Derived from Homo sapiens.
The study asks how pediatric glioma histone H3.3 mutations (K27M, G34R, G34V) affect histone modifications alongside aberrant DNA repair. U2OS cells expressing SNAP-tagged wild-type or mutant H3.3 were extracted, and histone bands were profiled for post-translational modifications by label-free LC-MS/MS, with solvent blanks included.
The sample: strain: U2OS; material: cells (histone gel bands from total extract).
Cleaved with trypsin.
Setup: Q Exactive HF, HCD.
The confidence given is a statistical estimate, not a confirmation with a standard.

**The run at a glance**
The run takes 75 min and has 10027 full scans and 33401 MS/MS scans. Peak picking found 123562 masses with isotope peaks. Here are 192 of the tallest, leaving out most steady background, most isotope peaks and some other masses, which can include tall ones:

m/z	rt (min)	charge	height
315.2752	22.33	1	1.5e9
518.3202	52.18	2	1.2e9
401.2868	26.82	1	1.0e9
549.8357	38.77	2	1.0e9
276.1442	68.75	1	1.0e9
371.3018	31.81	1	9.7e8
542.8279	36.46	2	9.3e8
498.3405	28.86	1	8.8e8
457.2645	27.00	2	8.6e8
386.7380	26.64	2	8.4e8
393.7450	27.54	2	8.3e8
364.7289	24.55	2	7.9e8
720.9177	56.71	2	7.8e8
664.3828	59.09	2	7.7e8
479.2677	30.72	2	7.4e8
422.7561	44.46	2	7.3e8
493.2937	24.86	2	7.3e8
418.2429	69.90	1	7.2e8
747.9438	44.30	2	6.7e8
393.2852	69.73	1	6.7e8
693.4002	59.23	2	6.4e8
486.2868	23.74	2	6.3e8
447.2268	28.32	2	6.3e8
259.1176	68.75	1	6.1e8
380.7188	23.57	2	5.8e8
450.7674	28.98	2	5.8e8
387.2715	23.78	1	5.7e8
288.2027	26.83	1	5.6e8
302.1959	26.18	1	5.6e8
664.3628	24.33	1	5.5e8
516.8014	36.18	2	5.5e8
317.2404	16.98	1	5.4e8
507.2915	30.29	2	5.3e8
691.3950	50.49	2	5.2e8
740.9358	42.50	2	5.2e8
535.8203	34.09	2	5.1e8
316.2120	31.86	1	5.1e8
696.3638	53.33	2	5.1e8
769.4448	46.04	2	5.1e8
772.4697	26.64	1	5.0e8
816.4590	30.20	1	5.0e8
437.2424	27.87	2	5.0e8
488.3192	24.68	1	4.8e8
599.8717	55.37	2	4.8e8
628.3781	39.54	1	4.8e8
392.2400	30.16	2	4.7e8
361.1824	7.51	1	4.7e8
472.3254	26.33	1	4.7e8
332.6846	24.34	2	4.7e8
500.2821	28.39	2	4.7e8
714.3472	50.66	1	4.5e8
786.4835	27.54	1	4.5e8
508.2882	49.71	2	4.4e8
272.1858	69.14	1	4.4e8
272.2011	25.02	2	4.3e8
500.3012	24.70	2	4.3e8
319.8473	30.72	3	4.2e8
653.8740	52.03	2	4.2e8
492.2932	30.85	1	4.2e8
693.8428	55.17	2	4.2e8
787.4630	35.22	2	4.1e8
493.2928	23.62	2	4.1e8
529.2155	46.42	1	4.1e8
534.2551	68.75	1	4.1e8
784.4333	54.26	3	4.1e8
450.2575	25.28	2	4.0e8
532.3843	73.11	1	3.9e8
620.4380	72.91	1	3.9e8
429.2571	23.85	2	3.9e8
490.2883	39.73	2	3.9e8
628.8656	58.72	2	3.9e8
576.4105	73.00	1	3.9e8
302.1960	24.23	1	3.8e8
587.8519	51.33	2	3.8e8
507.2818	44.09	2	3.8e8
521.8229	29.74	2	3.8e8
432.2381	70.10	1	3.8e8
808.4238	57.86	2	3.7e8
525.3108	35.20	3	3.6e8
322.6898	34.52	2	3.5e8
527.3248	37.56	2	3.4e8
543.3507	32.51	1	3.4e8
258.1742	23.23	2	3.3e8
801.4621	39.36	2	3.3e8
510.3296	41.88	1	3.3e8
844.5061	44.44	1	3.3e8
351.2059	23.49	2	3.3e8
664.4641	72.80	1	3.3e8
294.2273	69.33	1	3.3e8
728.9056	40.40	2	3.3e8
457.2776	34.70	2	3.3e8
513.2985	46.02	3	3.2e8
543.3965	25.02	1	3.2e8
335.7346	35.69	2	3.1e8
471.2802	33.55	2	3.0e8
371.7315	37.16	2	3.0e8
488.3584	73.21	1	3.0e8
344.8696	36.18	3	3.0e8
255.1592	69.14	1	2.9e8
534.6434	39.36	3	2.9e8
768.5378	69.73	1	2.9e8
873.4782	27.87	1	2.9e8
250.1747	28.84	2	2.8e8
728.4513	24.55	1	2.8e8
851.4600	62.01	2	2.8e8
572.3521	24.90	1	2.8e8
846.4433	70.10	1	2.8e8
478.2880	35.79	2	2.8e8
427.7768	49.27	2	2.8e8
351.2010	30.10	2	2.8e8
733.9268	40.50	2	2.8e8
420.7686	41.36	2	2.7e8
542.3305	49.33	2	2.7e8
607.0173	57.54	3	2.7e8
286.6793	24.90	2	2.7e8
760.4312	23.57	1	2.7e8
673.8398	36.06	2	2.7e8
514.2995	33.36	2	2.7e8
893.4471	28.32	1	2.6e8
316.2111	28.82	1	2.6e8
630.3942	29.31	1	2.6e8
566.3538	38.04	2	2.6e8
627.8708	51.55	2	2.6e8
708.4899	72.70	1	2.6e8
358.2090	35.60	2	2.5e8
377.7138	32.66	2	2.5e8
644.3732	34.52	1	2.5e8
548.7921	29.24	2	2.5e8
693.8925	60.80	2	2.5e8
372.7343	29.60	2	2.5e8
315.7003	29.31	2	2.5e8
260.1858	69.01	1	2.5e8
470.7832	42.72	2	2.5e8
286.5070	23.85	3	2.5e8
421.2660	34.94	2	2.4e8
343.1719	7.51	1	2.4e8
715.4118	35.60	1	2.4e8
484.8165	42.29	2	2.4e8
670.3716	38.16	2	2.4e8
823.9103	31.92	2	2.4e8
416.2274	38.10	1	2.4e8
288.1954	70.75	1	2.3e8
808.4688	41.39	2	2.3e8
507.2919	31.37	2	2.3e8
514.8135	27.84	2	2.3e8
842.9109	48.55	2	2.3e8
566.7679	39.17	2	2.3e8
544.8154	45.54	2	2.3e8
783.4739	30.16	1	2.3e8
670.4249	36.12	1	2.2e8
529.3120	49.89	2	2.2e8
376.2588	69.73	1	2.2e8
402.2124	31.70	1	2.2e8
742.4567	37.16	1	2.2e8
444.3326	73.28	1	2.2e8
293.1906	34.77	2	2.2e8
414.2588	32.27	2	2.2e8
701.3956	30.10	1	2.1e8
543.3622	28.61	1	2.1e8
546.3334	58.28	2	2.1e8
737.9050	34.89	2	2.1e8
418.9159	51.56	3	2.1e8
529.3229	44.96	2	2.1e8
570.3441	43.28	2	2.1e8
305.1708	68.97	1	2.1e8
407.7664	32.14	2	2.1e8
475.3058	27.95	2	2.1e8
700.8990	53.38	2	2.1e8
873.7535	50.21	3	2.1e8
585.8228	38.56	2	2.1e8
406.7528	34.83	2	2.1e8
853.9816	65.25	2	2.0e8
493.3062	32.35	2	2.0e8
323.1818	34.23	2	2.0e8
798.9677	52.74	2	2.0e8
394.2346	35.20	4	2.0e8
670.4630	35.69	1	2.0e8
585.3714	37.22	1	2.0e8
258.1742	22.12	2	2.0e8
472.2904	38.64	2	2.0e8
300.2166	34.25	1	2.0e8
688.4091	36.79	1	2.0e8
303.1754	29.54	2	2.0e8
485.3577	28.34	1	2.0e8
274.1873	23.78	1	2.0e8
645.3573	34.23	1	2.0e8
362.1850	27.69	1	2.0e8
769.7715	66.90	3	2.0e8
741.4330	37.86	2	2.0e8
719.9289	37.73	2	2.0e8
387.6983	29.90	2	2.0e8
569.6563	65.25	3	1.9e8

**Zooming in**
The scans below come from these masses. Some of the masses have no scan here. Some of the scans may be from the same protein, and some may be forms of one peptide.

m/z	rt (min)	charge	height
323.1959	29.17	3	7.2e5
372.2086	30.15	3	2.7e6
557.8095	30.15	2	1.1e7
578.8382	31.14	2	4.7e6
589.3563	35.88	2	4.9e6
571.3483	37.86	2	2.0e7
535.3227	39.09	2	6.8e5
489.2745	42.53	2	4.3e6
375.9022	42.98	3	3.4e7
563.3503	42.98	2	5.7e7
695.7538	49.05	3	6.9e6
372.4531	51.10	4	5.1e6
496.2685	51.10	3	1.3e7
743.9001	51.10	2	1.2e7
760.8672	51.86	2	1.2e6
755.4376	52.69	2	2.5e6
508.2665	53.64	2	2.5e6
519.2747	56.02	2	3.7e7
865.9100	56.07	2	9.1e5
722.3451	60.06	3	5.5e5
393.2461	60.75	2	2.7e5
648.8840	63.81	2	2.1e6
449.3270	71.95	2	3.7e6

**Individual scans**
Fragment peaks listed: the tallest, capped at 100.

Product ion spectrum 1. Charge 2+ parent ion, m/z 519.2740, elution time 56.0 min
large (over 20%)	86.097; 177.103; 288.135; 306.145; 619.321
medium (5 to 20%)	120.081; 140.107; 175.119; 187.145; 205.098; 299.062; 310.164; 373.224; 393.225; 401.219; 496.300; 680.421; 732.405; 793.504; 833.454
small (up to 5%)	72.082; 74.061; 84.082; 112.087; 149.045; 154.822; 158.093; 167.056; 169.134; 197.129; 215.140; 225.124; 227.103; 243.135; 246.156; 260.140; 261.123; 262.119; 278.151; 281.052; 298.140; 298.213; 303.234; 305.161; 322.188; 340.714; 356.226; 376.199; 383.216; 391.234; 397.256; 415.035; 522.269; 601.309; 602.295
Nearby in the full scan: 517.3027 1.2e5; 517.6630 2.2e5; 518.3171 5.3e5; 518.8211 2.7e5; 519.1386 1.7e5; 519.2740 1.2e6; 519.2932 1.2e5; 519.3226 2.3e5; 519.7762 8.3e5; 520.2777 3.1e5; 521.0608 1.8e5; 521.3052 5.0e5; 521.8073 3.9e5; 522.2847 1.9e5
Assignment: GFTIPEAFR
Assignment confidence: firm
Source protein: Chloride intracellular channel protein 1 (CLIC1, O00299)
Ions assigned: y5 619.321 | b3-H2O 288.135 | b3 306.145 | imm. L/I 86.097 | a2 177.103 | b2 205.098 | y5++ 310.164 | y7 833.454 | imm. F 120.081 | y3 393.225 | TI-CO internal 187.145 | y1 175.119 | y6 732.405 | b4-H2O 401.219 | y5-NH3 602.295 | y4 522.269 | PEA internal 298.140 | imm. T 74.061 | PE internal 227.103 | TI-H2O internal 197.129 | TI internal 215.140 | y5-H2O 601.309 | y3-NH3 376.199 | y2 322.188 | y2-NH3 305.161 | y1-NH3 158.093 | a3 278.151 | imm. R-NH3 112.087

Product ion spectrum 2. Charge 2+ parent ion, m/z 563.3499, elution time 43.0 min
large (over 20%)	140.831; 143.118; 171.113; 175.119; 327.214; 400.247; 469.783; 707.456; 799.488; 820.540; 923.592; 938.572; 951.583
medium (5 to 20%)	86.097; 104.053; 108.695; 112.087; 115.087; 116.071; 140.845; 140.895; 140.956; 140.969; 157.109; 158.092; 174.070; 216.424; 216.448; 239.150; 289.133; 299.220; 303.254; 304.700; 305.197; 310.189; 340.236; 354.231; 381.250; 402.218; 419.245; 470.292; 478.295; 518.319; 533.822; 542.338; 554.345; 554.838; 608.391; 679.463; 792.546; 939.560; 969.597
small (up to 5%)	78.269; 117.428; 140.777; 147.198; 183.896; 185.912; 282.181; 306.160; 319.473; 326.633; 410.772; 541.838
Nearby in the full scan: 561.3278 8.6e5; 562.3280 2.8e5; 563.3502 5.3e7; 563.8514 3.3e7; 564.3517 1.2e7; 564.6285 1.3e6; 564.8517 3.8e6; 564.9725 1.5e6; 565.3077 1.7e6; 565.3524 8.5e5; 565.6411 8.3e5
Assignment: AVRPK(prop)VLMR
Assignment confidence: good
Source protein: Large ribosomal subunit protein eL34 (RPL34, P49207)
Ions assigned: y6 799.488 | y1 175.119 | b8 951.583 | a2 143.118 | b7 820.540 | b3 327.214 | y6++ 400.247 | y7-NH3++ 469.783 | b2 171.113 | a8 923.592 | b6 707.456 | y7-NH3 938.572 | y2-NH3 289.133 | imm. L/I 86.097 | y1-NH3 158.092 | imm. R-NH3 112.087 | prec-NH3++ 554.838 | imm. M 104.053 | a6 679.463 | a7 792.546 | b5++ 304.700 | b3-NH3 310.189 | prec-H2O++ 554.345 | b6++ 354.231 | b5 608.391 | a3 299.220 | y3-NH3 402.218 | y3 419.245 | y7++ 478.295 | PK(prop)V internal 381.250 | y1-H2O 157.109 | y4 518.319 | PK(prop) internal 282.181 | b7++ 410.772 | y2 306.160

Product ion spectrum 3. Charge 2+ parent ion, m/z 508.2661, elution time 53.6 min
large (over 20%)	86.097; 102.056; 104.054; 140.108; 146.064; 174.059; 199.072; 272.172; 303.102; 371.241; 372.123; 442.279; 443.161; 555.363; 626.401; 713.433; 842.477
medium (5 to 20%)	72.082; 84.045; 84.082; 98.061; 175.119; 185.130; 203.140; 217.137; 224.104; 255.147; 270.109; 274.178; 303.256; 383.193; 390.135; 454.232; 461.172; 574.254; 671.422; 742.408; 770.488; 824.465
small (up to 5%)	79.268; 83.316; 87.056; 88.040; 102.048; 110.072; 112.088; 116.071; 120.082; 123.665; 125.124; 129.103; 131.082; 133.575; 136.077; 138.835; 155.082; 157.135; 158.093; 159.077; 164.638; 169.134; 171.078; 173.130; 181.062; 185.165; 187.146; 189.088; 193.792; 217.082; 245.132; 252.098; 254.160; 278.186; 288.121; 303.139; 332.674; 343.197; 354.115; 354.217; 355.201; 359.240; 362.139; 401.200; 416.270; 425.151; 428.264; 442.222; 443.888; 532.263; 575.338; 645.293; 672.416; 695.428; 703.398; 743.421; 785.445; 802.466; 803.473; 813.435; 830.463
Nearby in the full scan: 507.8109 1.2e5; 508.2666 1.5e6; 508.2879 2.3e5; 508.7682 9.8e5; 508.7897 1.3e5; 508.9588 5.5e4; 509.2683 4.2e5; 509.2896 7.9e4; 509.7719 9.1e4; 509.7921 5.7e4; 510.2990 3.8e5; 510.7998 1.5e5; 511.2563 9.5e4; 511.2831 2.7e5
Assignment: (ac)-MESALAVPR
Assignment confidence: firm
Source protein: Trans-3-hydroxy-L-proline dehydratase (L3HYPDH, Q96EM0)
Ions assigned: y4 442.279 | y5 555.363 | y7 713.433 | b3-H2O 372.123 | y2 272.172 | b1 174.059 | b4-H2O 443.161 | imm. E 102.056 | a1 146.064 | y6 626.401 | y3 371.241 | imm. L/I 86.097 | b2 303.102 | y8 842.477 | imm. M 104.054 | ES-H2O internal 199.072 | y2-NH3 255.147 | b4 461.172 | y1 175.119 | b3 390.135 | b5 574.254 | imm. E-H2O 84.045 | ESA-H2O internal 270.109 | y8-H2O 824.465 | imm. V 72.082 | AL internal 185.130 | AL-CO internal 157.135 | ESA internal 288.121 | ES internal 217.082 | y5++ 278.186 | a3 362.139 | SA internal 159.077 | y1-NH3 158.093 | SALA internal 343.197 | ES-CO internal 189.088 | SA-CO internal 131.082 | y3-NH3 354.217 | imm. R-NH3 112.088 | y7-H2O 695.428 | b6 645.293 | y2-H2O 254.160

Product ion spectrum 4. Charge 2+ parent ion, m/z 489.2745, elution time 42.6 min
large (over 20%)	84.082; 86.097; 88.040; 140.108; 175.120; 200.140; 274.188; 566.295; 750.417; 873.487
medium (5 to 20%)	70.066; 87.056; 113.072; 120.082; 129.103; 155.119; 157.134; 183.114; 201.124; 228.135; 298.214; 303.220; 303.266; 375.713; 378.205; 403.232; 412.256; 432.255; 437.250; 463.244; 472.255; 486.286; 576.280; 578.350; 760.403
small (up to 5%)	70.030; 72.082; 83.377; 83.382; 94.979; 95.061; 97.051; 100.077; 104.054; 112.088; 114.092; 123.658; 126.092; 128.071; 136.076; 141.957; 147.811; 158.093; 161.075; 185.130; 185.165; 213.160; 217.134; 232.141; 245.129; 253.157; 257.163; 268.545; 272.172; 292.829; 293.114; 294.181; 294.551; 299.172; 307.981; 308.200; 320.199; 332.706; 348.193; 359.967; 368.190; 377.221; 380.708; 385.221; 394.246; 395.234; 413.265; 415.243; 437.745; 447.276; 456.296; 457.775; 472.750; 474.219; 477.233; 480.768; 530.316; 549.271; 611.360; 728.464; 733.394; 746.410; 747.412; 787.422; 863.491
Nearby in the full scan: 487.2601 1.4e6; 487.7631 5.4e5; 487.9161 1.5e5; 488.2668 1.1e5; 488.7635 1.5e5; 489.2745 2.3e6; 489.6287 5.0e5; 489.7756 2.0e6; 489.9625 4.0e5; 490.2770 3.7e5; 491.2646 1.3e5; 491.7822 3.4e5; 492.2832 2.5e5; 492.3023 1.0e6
Assignment: INAIYEVR
Assignment confidence: good
Source protein: DENN domain-containing protein 2A (DENND2A, Q9ULE3)
Ions assigned: y6 750.417 | y4 566.295 | a2 200.140 | imm. L/I 86.097 | y2 274.188 | y1 175.120 | b4 412.256 | y3 403.232 | b2 228.135 | AI-CO internal 157.134 | y6++ 375.713 | imm. N 87.056 | imm. V 72.082 | YE internal 293.114 | AIY internal 348.193 | y6-NH3 733.394 | y1-NH3 158.093 | y4-NH3 549.271 | b4-H2O 394.246 | b4-NH3 395.234 | b3 299.172 | AIYE internal 477.233 | y3-H2O 385.221 | y2-NH3 257.163 | imm. Y 136.076 | imm. R-NH3 112.088 | prec-NH3++ 480.768 | AI internal 185.130

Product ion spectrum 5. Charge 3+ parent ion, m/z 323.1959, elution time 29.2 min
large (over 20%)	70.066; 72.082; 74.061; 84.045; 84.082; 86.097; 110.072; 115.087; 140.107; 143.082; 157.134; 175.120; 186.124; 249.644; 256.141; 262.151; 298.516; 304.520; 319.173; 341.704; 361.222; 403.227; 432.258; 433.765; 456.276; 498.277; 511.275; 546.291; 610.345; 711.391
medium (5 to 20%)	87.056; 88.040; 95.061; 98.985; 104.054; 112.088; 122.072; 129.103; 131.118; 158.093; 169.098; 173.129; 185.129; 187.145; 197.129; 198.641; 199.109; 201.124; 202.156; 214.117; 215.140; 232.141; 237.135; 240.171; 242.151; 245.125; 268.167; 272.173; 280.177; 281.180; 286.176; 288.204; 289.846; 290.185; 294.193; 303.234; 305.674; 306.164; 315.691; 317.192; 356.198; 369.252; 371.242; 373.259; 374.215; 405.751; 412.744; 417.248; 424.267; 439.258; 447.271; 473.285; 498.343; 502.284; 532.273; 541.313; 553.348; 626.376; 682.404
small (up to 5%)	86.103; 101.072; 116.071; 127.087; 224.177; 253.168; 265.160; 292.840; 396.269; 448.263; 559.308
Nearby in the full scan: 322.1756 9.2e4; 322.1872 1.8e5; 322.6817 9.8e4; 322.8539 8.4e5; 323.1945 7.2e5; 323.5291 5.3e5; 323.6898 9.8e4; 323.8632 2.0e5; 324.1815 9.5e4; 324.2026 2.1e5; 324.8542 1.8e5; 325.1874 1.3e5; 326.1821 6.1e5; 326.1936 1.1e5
Assignment: TK(prop)K(prop)HVSR
Assignment confidence: good
Source protein: Large ribosomal subunit protein eL34 (RPL34, P49207)
Ions assigned: a1 74.061 | y5++ 341.704 | y1 175.120 | y4 498.277 | y6++ 433.765 | y3 361.222 | imm. V 72.082 | y2 262.151 | y4++ 249.644 | imm. H 110.072 | prec-H2O+++ 317.192 | y5 682.404 | b2 286.176 | y1-NH3 158.093 | b2-H2O 268.167 | imm. R-NH3 112.088 | y2-NH3 245.125

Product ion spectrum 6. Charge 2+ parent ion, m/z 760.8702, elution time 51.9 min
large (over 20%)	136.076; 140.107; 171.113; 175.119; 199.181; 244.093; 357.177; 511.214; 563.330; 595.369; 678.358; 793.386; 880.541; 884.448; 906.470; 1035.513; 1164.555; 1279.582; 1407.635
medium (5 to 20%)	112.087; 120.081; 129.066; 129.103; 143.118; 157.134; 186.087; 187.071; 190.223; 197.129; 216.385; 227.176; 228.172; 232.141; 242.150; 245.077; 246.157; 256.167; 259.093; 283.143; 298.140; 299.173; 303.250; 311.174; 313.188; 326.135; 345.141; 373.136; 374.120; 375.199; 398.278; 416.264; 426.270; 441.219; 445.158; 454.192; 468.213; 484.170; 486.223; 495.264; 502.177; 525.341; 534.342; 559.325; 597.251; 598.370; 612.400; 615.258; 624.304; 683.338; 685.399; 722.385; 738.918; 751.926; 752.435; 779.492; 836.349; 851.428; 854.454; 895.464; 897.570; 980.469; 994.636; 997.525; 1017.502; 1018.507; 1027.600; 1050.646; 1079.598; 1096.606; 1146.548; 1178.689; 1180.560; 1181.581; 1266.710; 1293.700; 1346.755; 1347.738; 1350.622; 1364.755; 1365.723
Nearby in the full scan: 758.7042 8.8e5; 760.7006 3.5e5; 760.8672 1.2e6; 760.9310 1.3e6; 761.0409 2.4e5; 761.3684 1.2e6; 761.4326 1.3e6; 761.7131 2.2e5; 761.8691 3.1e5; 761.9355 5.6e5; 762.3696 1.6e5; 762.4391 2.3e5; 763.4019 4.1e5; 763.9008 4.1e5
Assignment: IGADEEIDDFK(prop)GR
Assignment confidence: good
Source protein: Peptidyl-prolyl cis-trans isomerase-like 4 (PPIL4, Q8WUA2)
Ions assigned: y6 793.386 | y7 906.470 | y1 175.119 | b2 171.113 | y8 1035.513 | y5 678.358 | y9 1164.555 | y4 563.330 | y12 1407.635 | y10 1279.582 | b4 357.177 | GAD internal 244.093 | y2 232.141 | imm. F 120.081 | b3 242.150 | DEE internal 374.120 | y3 416.264 | b6 615.258 | GADE internal 373.136 | b6-H2O 597.251 | y11 1350.622 | b5-H2O 468.213 | y9-H2O 1146.548 | y8-H2O isotope 1018.507 | y8-H2O 1017.502 | a2 143.118 | b5 486.223 | imm. R-NH3 112.087 | ADEE internal 445.158

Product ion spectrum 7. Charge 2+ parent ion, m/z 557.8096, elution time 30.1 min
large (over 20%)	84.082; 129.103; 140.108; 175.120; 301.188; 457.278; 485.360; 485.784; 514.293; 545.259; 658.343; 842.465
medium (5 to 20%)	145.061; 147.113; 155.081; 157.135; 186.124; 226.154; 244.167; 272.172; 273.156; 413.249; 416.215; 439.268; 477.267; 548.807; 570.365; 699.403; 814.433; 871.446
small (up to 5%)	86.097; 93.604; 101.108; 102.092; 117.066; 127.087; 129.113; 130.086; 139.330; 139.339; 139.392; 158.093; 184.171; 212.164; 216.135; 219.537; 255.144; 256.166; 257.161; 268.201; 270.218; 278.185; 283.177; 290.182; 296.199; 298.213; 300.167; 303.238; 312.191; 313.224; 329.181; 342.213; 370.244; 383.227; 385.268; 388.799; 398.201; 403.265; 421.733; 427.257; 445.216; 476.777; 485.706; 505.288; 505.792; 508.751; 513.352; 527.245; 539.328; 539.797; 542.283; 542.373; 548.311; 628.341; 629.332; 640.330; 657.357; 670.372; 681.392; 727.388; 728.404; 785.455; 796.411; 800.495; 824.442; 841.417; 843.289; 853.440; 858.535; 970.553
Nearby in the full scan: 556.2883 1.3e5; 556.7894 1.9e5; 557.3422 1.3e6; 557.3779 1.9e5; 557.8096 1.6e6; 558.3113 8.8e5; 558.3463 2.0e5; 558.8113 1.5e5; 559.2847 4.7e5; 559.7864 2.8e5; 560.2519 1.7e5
Assignment: SGKK(prop)LEDGPK
Assignment confidence: good
Source protein: Elongation factor 1-alpha 1 (EEF1A1, P68104) (or a close relative)
Ions assigned: y1-H2O 129.103 | y3 301.188 | y7 842.465 | y6 658.343 | y8++ 485.784 | imm. K-NH3 84.082 | b4 457.278 | y9++ 514.293 | y5 545.259 | prec-H2O++ 548.807 | GK internal 186.124 | y4 416.215 | b7 814.433 | b4-H2O 439.268 | y2 244.167 | b5 570.365 | b3 273.156 | y1 147.113 | b6 699.403 | b2 145.061 | y2-H2O 226.154 | y8-NH3++ 477.267 | GP internal 155.081 | b8 871.446 | K(prop)LED internal 542.283 | K(prop)L internal 298.213 | b3-H2O 255.144 | GKK(prop) internal 370.244 | y5-H2O 527.245 | GP-CO internal 127.087 | a2 117.066 | y6-H2O 640.330 | KK(prop) internal 313.224 | imm. L/I 86.097 | y4-H2O 398.201 | imm. K 101.108 | y8 970.553 | K(prop)L-CO internal 270.218 | y8-H2O++ 476.777 | y7++ 421.733 | b6-H2O 681.392 | y1-NH3 130.086 | y9-H2O++ isotope 505.792 | b8-H2O 853.440 | K(prop)LE internal 427.257 | y9-H2O++ 505.288 | y3-H2O 283.177

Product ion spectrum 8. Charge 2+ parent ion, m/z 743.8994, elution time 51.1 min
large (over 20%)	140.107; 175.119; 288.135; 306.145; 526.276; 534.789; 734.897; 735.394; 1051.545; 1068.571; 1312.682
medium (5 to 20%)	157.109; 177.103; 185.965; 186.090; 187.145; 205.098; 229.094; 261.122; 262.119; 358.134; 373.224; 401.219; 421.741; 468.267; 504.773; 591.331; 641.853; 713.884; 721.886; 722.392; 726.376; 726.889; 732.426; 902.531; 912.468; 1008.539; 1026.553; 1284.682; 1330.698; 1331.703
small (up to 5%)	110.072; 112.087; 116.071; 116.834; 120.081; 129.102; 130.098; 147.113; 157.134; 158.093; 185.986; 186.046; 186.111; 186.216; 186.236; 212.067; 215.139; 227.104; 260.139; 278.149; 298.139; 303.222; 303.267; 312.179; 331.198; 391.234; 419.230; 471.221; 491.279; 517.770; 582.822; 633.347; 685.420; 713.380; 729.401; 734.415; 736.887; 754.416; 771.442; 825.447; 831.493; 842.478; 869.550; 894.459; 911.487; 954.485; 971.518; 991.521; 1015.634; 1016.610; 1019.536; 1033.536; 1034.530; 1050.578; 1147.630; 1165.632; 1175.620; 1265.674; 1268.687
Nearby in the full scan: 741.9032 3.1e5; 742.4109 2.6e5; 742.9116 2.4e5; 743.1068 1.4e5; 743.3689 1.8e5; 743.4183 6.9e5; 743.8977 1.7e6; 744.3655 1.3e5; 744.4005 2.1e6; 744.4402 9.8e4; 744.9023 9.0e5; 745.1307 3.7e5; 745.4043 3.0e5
Against scan 1, the neutral mass is about 449.25 Da heavier. Recurring here: scan 1's b2, b3 and y1. Moved by the same mass, divided by the ion's charge: that scan's y2 to 771.442 (y6 here), y3 to 842.478 (y7 here), y4 to 971.518 (y8 here), y5 to 1068.571 (y9 here), y5++ to 534.789 (y9++ here).
Assignment: GFTIPEAFRGVHR
Assignment confidence: firm
Source protein: Chloride intracellular channel protein 1 (CLIC1, O00299)
Ions assigned: y1 175.119 | b3 306.145 | y9-NH3 1051.545 | prec-NH3++ 735.394 | b3-H2O 288.135 | b12 1312.682 | y9 1068.571 | prec-H2O++ 734.897 | y9++ 534.789 | y9-NH3++ 526.276 | y7++ 421.741 | b2 205.098 | b4-H2O 401.219 | a2 177.103 | y4 468.267 | a12 1284.682 | y10++ 591.331 | TI-CO internal 187.145 | y11++ 641.853 | y1-H2O 157.109 | imm. F 120.081 | y7-NH3 825.447 | PE internal 227.104 | y8-NH3 954.485 | y7 842.478 | b11 1175.620 | b9 1019.536 | imm. R-NH3 112.087 | imm. H 110.072 | y2 312.179 | y10-NH3++ 582.822 | b4 419.230 | y1-NH3 158.093 | a11 1147.630 | a4 391.234 | y6-NH3 754.416 | y11-NH3++ 633.347 | y8 971.518 | a3 278.149 | y6 771.442 | PEA internal 298.139 | TI internal 215.139 | y11-NH3 1265.674

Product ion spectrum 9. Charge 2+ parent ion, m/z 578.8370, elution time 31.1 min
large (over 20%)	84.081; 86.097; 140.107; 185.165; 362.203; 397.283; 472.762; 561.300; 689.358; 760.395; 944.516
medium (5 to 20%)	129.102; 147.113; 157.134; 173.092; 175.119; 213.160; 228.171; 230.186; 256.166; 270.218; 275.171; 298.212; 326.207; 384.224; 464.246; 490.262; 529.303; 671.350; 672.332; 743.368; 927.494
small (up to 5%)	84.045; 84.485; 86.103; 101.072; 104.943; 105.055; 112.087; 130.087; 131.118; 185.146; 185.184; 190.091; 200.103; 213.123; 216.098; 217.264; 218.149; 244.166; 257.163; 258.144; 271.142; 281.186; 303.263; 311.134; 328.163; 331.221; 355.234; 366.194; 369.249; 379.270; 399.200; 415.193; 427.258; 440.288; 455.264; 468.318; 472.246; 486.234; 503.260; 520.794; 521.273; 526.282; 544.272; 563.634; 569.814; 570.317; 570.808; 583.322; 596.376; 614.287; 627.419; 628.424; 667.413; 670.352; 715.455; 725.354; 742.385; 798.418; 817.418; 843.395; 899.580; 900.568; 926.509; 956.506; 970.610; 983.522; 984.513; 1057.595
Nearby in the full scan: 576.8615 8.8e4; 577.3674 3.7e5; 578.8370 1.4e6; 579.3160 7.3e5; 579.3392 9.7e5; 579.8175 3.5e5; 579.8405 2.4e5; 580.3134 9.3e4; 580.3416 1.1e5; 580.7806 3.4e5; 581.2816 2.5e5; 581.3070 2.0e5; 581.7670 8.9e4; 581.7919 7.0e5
Assignment: VLK(prop)AQAQSQK
Assignment confidence: good
Source protein: Large ribosomal subunit protein eL34 (RPL34, P49207)
Ions assigned: y7 760.395 | a2 185.165 | y8 944.516 | b3 397.283 | imm. K-NH3 84.081 | y6 689.358 | imm. L/I 86.097 | y5 561.300 | y8++ 472.762 | y3 362.203 | b2 213.160 | LK(prop) internal 298.212 | y6-NH3 672.332 | K(prop)A-CO internal 228.171 | y1 147.113 | K(prop)A internal 256.166 | y1-H2O 129.102 | y4 490.262 | y9++ 529.303 | K(prop)AQ internal 384.224 | y7-NH3 743.368 | LK(prop)-CO internal 270.218 | y8-NH3++ 464.246 | y6-H2O 671.350 | y8-NH3 927.494 | y2 275.171 | AQ internal 200.103 | b4 468.318 | LK(prop)A internal 369.249 | y1-NH3 130.087 | K(prop)AQA internal 455.264 | y2-NH3 258.144 | QS internal 216.098 | y9 1057.595 | imm. Q 101.072 | b3-H2O 379.270 | y9-NH3++ 520.794 | AQAQ internal 399.200 | AQA internal 271.142 | y7-H2O 742.385 | b6 667.413 | QAQ internal 328.163 | imm. Q-NH3 84.045 | y5-NH3 544.272 | QAQS internal 415.193 | y8-H2O 926.509 | b5 596.376

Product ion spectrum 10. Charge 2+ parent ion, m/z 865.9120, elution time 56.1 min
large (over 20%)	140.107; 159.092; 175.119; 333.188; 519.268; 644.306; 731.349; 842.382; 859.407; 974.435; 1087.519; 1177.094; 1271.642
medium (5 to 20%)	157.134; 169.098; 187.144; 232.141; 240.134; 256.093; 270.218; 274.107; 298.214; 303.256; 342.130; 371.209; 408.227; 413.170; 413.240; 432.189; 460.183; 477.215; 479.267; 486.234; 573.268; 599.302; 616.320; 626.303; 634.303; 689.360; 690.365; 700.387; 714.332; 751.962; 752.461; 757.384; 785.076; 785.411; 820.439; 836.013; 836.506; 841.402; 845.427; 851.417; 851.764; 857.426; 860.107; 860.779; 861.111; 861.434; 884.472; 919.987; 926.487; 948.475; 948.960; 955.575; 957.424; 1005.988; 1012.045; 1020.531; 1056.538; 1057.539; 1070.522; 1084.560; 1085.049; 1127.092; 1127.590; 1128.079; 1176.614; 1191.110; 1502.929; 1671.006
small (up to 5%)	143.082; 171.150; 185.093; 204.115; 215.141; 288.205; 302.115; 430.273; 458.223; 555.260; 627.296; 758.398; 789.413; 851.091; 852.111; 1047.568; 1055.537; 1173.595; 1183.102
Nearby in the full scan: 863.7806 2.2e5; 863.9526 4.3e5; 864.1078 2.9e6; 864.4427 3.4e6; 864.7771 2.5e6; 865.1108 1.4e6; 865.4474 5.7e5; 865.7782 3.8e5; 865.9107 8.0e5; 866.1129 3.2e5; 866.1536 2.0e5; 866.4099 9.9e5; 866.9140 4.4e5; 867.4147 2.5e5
Assignment: ASDWK(prop)LDQPDWTGR
Assignment confidence: good
Source protein: Adaptin ear-binding coat-associated protein 1 (NECAP1, Q8NC96)
Ions assigned: y9 1087.519 | y6 731.349 | y8 974.435 | y7 859.407 | imm. W 159.092 | y4 519.268 | y10 1271.642 | b5 644.306 | y1 175.119 | y3 333.188 | y7-NH3 842.382 | a4 432.189 | DWK(prop) internal 486.234 | y2 232.141 | WK(prop) internal 371.209 | b3-H2O 256.093 | b3 274.107 | SDWK(prop) internal 573.268 | y7-H2O 841.402 | b6 757.384 | b4 460.183 | K(prop)L-CO internal 270.218 | K(prop)LD internal 413.240 | K(prop)L internal 298.214 | DW internal 302.115

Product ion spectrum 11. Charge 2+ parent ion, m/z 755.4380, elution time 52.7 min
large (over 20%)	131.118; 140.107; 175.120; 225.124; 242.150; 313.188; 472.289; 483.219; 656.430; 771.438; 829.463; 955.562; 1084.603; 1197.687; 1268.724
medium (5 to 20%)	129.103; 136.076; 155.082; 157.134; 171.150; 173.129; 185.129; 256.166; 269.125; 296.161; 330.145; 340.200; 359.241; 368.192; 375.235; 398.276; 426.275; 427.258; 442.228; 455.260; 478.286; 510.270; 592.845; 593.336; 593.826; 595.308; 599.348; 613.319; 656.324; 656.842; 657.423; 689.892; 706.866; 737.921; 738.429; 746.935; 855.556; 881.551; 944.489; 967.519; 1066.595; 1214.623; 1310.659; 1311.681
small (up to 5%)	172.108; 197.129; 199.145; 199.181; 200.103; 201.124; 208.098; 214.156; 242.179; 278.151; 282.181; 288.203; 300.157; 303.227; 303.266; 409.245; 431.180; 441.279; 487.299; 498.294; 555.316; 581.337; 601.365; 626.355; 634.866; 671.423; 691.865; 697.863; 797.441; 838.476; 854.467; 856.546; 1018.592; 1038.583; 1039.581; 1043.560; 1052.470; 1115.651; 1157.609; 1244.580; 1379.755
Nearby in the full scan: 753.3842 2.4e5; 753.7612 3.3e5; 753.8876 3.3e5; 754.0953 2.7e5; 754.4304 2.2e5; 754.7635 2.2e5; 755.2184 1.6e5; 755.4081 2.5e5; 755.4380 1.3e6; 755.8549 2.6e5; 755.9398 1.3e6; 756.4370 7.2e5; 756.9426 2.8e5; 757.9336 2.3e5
Assignment: LQALEK(prop)DK(prop)PSLR
Assignment confidence: good
Source protein: Ribonuclease inhibitor (RNH1, P13489)
Ions assigned: b2 242.150 | y10 1268.724 | b3 313.188 | y4 472.289 | y8 1084.603 | y7 955.562 | y6 771.438 | y9 1197.687 | y1 175.120 | b2-NH3 225.124 | AL-CO internal 157.134 | y11-H2O++ 689.892 | SL-CO internal 173.129 | b3-NH3 296.161 | AL internal 185.129 | y8-H2O 1066.595 | b4 426.275 | a4 398.276 | QALE internal 442.228 | LEK(prop) internal 427.258 | y7++ 478.286 | EK(prop)DK(prop) internal 613.319 | y9++ 599.348 | y3 375.235 | y4-NH3 455.260 | SL internal 201.124 | a2 214.156 | K(prop)P internal 282.181 | QA internal 200.103 | b7 854.467 | K(prop)D internal 300.157 | y11-NH3 1379.755 | ALEK(prop) internal 498.294 | b4-NH3 409.245 | b8 isotope 1039.581 | y10-NH3++ 626.355 | b5 555.316 | y10++ 634.866 | QA-CO internal 172.108 | y2 288.203 | b8 1038.583

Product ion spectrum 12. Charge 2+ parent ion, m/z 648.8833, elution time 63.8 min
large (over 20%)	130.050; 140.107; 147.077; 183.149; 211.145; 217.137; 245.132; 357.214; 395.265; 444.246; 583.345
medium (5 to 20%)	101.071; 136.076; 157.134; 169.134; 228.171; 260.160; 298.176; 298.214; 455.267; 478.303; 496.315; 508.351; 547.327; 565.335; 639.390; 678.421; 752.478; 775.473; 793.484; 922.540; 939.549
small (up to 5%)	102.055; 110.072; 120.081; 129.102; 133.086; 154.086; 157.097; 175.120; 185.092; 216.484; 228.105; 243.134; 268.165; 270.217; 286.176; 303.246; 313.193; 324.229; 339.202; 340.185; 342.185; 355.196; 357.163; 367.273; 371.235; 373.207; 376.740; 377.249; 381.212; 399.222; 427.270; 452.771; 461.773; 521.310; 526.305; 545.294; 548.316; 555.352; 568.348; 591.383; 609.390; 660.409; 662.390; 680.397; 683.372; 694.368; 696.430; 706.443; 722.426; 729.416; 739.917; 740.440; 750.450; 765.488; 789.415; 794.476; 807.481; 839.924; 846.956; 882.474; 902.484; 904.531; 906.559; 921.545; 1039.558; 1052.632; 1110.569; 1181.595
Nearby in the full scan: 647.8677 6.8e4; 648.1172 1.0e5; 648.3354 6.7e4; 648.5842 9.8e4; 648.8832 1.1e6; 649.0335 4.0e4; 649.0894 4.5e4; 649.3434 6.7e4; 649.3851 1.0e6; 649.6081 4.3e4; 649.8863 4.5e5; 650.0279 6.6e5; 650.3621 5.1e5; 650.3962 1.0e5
Assignment: IMIPLK(prop)TSPLQ
Assignment confidence: good
Source protein: Protein NipSnap homolog 2 (NIPSNAP2, O75323)
Ions assigned: y1 147.077 | b2 245.132 | a2 217.137 | y1-NH3 130.050 | y3 357.214 | PLK(prop) internal 395.265 | IP internal 211.145 | IP-CO internal 183.149 | y4 444.246 | PLK(prop)TS internal 583.345 | PLK(prop)T internal 496.315 | y8 939.549 | y2 260.160 | IPLK(prop) internal 508.351 | SPL internal 298.176 | b8-H2O 922.540 | b6 752.478 | imm. Q 101.071 | LK(prop) internal 298.214 | b4 455.267 | K(prop)TS internal 373.207 | y5 545.294 | PLK(prop)TSP internal 680.397 | TSPL internal 399.222 | b6++ 376.740 | SP internal 185.092 | y6 729.416 | K(prop)T internal 286.176 | IPL internal 324.229 | y8-H2O 921.545 | LK(prop)-CO internal 270.217 | y3-NH3 340.185 | b7++ 427.270 | MIP internal 342.185 | K(prop)T-H2O internal 268.165 | y2-NH3 243.134 | y3-H2O 339.202 | b8-H2O++ 461.773 | K(prop)TS-H2O internal 355.196 | b5 568.348 | SP-CO internal 157.097 | y9 1052.632

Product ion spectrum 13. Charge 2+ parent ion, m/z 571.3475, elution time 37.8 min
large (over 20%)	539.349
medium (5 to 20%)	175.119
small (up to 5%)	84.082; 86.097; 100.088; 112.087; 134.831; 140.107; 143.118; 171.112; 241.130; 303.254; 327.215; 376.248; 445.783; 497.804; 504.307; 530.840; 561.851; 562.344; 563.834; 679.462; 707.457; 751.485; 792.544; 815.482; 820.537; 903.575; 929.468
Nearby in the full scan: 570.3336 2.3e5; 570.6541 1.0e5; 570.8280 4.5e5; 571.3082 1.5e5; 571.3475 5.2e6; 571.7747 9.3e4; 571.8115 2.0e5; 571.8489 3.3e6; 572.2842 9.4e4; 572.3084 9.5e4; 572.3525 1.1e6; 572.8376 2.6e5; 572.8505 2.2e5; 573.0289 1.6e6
Assignment: AVRPK(prop)VLM(ox)R
Assignment confidence: tentative
Source protein: Large ribosomal subunit protein eL34 (RPL34, P49207), if the peptide is right
Ions assigned: prec-CH4SO++ 539.349 | y1 175.119 | y6-CH4SO 751.485 | prec-H2O++ 562.344 | b3 327.215 | a2 143.118 | a6 679.462 | b7 820.537 | y6 815.482 | imm. L/I 86.097 | b6 707.457 | imm. R-NH3 112.087 | b2 171.112 | a7 792.544 | b8-CH4SO 903.575

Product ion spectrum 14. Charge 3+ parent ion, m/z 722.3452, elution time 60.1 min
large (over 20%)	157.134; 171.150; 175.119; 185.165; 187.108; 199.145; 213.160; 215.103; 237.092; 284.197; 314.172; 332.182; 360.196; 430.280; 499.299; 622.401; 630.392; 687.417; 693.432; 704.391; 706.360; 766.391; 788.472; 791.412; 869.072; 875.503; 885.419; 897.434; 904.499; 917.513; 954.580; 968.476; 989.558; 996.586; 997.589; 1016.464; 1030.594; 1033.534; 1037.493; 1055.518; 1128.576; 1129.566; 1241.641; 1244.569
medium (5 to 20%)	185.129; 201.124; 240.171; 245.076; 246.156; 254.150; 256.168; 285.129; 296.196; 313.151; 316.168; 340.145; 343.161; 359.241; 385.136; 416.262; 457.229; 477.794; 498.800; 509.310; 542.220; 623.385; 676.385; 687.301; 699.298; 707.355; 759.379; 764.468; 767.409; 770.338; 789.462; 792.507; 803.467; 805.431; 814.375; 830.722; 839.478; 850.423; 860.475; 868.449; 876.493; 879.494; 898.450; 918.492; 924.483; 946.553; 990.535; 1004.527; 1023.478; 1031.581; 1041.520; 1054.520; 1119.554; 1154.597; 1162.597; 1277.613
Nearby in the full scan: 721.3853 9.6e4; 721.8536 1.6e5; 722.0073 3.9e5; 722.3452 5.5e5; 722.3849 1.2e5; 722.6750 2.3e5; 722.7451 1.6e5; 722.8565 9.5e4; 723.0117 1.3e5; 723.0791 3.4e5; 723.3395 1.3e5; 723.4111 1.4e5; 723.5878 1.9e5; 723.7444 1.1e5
Assignment: DVQGTDASLDEELDRVK(prop)MS selected as M+1
Assignment confidence: tentative
Source protein: Stomatin-like protein 2, mitochondrial (STOML2, Q9UJZ1), if the peptide is right
Ions assigned: a2 187.108 | y2 237.092 | y7 904.499 | y6 791.412 | b2 215.103 | y8 1033.534 | y10 1277.613 | y9 1162.597 | y5 676.385 | b3 343.161 | b7 687.301

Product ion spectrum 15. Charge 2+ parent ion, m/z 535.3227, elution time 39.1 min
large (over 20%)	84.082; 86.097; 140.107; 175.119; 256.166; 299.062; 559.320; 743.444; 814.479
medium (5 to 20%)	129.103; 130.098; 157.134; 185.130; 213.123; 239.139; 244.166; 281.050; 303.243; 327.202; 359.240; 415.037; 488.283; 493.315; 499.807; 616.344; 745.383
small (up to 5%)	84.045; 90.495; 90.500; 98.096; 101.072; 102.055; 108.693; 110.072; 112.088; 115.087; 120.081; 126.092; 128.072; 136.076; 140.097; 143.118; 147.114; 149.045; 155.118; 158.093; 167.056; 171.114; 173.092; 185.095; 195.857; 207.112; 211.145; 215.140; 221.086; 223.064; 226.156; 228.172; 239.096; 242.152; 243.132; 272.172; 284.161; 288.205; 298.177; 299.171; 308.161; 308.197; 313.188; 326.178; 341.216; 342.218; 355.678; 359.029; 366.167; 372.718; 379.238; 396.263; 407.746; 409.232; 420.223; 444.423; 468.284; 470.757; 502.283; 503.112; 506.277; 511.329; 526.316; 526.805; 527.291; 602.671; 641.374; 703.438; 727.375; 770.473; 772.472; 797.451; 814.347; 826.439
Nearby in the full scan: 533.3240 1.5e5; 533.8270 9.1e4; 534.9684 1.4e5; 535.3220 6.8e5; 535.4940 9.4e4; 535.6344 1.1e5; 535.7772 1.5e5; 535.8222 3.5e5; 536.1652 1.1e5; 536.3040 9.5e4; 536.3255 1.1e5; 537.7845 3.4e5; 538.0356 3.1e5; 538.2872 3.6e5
Assignment: AK(prop)AK(prop)AEAIR
Assignment confidence: good
Source protein: Stomatin-like protein 2, mitochondrial (STOML2, Q9UJZ1)
Ions assigned: y7 814.479 | b2 256.166 | imm. L/I 86.097 | y5 559.320 | y6 743.444 | y1 175.119 | y4 488.283 | b2-NH3 239.139 | y3 359.240 | b3 327.202 | y8++ 499.807 | AI-CO internal 157.134 | b4-H2O 493.315 | AI internal 185.130 | y2 288.205 | imm. E-H2O 84.045 | imm. E 102.055 | imm. R-NH3 112.088 | prec-NH3++ 526.805 | a2 228.172 | y7-NH3 797.451 | y3-NH3 342.218 | b4 511.329 | prec-H2O++ 526.316 | y7++ 407.746 | y1-NH3 158.093

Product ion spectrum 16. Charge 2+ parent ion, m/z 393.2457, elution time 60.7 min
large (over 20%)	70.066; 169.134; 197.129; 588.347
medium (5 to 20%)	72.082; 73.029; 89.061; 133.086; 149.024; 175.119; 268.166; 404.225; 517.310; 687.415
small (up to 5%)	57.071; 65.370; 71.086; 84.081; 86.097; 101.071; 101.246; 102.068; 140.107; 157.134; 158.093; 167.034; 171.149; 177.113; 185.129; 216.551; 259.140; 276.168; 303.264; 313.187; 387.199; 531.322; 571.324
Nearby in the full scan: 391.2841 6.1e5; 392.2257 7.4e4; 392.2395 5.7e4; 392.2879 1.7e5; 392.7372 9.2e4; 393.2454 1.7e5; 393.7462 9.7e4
Assignment: none found

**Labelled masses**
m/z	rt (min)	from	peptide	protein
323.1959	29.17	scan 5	TK(prop)K(prop)HVSR	RPL34
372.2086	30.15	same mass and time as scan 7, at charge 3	SGKK(prop)LEDGPK	EEF1A1 (or a close relative)
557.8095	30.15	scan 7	SGKK(prop)LEDGPK	EEF1A1 (or a close relative)
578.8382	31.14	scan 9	VLK(prop)AQAQSQK	RPL34
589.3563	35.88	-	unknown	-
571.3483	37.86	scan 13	AVRPK(prop)VLM(ox)R (only a guess)	RPL34, if the peptide is right
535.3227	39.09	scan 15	AK(prop)AK(prop)AEAIR	STOML2
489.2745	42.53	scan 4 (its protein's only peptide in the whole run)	INAIYEVR	DENND2A (rests on one peptide)
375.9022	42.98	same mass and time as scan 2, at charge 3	AVRPK(prop)VLMR	RPL34
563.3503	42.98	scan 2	AVRPK(prop)VLMR	RPL34
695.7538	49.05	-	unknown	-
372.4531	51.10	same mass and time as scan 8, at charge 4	GFTIPEAFRGVHR	CLIC1
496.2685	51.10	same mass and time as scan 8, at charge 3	GFTIPEAFRGVHR	CLIC1
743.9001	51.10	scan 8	GFTIPEAFRGVHR	CLIC1
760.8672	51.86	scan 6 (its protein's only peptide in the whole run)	IGADEEIDDFK(prop)GR	PPIL4 (rests on one peptide)
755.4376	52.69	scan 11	LQALEK(prop)DK(prop)PSLR	RNH1
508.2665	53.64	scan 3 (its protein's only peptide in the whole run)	(ac)-MESALAVPR	L3HYPDH (rests on one peptide)
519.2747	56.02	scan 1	GFTIPEAFR	CLIC1
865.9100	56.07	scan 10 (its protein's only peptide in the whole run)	ASDWK(prop)LDQPDWTGR	NECAP1 (rests on one peptide)
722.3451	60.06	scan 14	DVQGTDASLDEELDRVK(prop)MS selected as M+1 (only a guess)	STOML2, if the peptide is right
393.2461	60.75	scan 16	unknown	-
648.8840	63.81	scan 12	IMIPLK(prop)TSPLQ	NIPSNAP2
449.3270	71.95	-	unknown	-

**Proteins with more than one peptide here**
- Scans 1 and 8: 2 peptides of Chloride intracellular channel protein 1 (CLIC1, O00299). These scans cover residues 196-208 of its 241 residues.
- Scans 2, 5 and 9: 3 peptides of Large ribosomal subunit protein eL34 (RPL34, P49207). These scans cover residues 58-66, 70-76 and 106-115 of its 117 residues. Scan 13 may belong here too.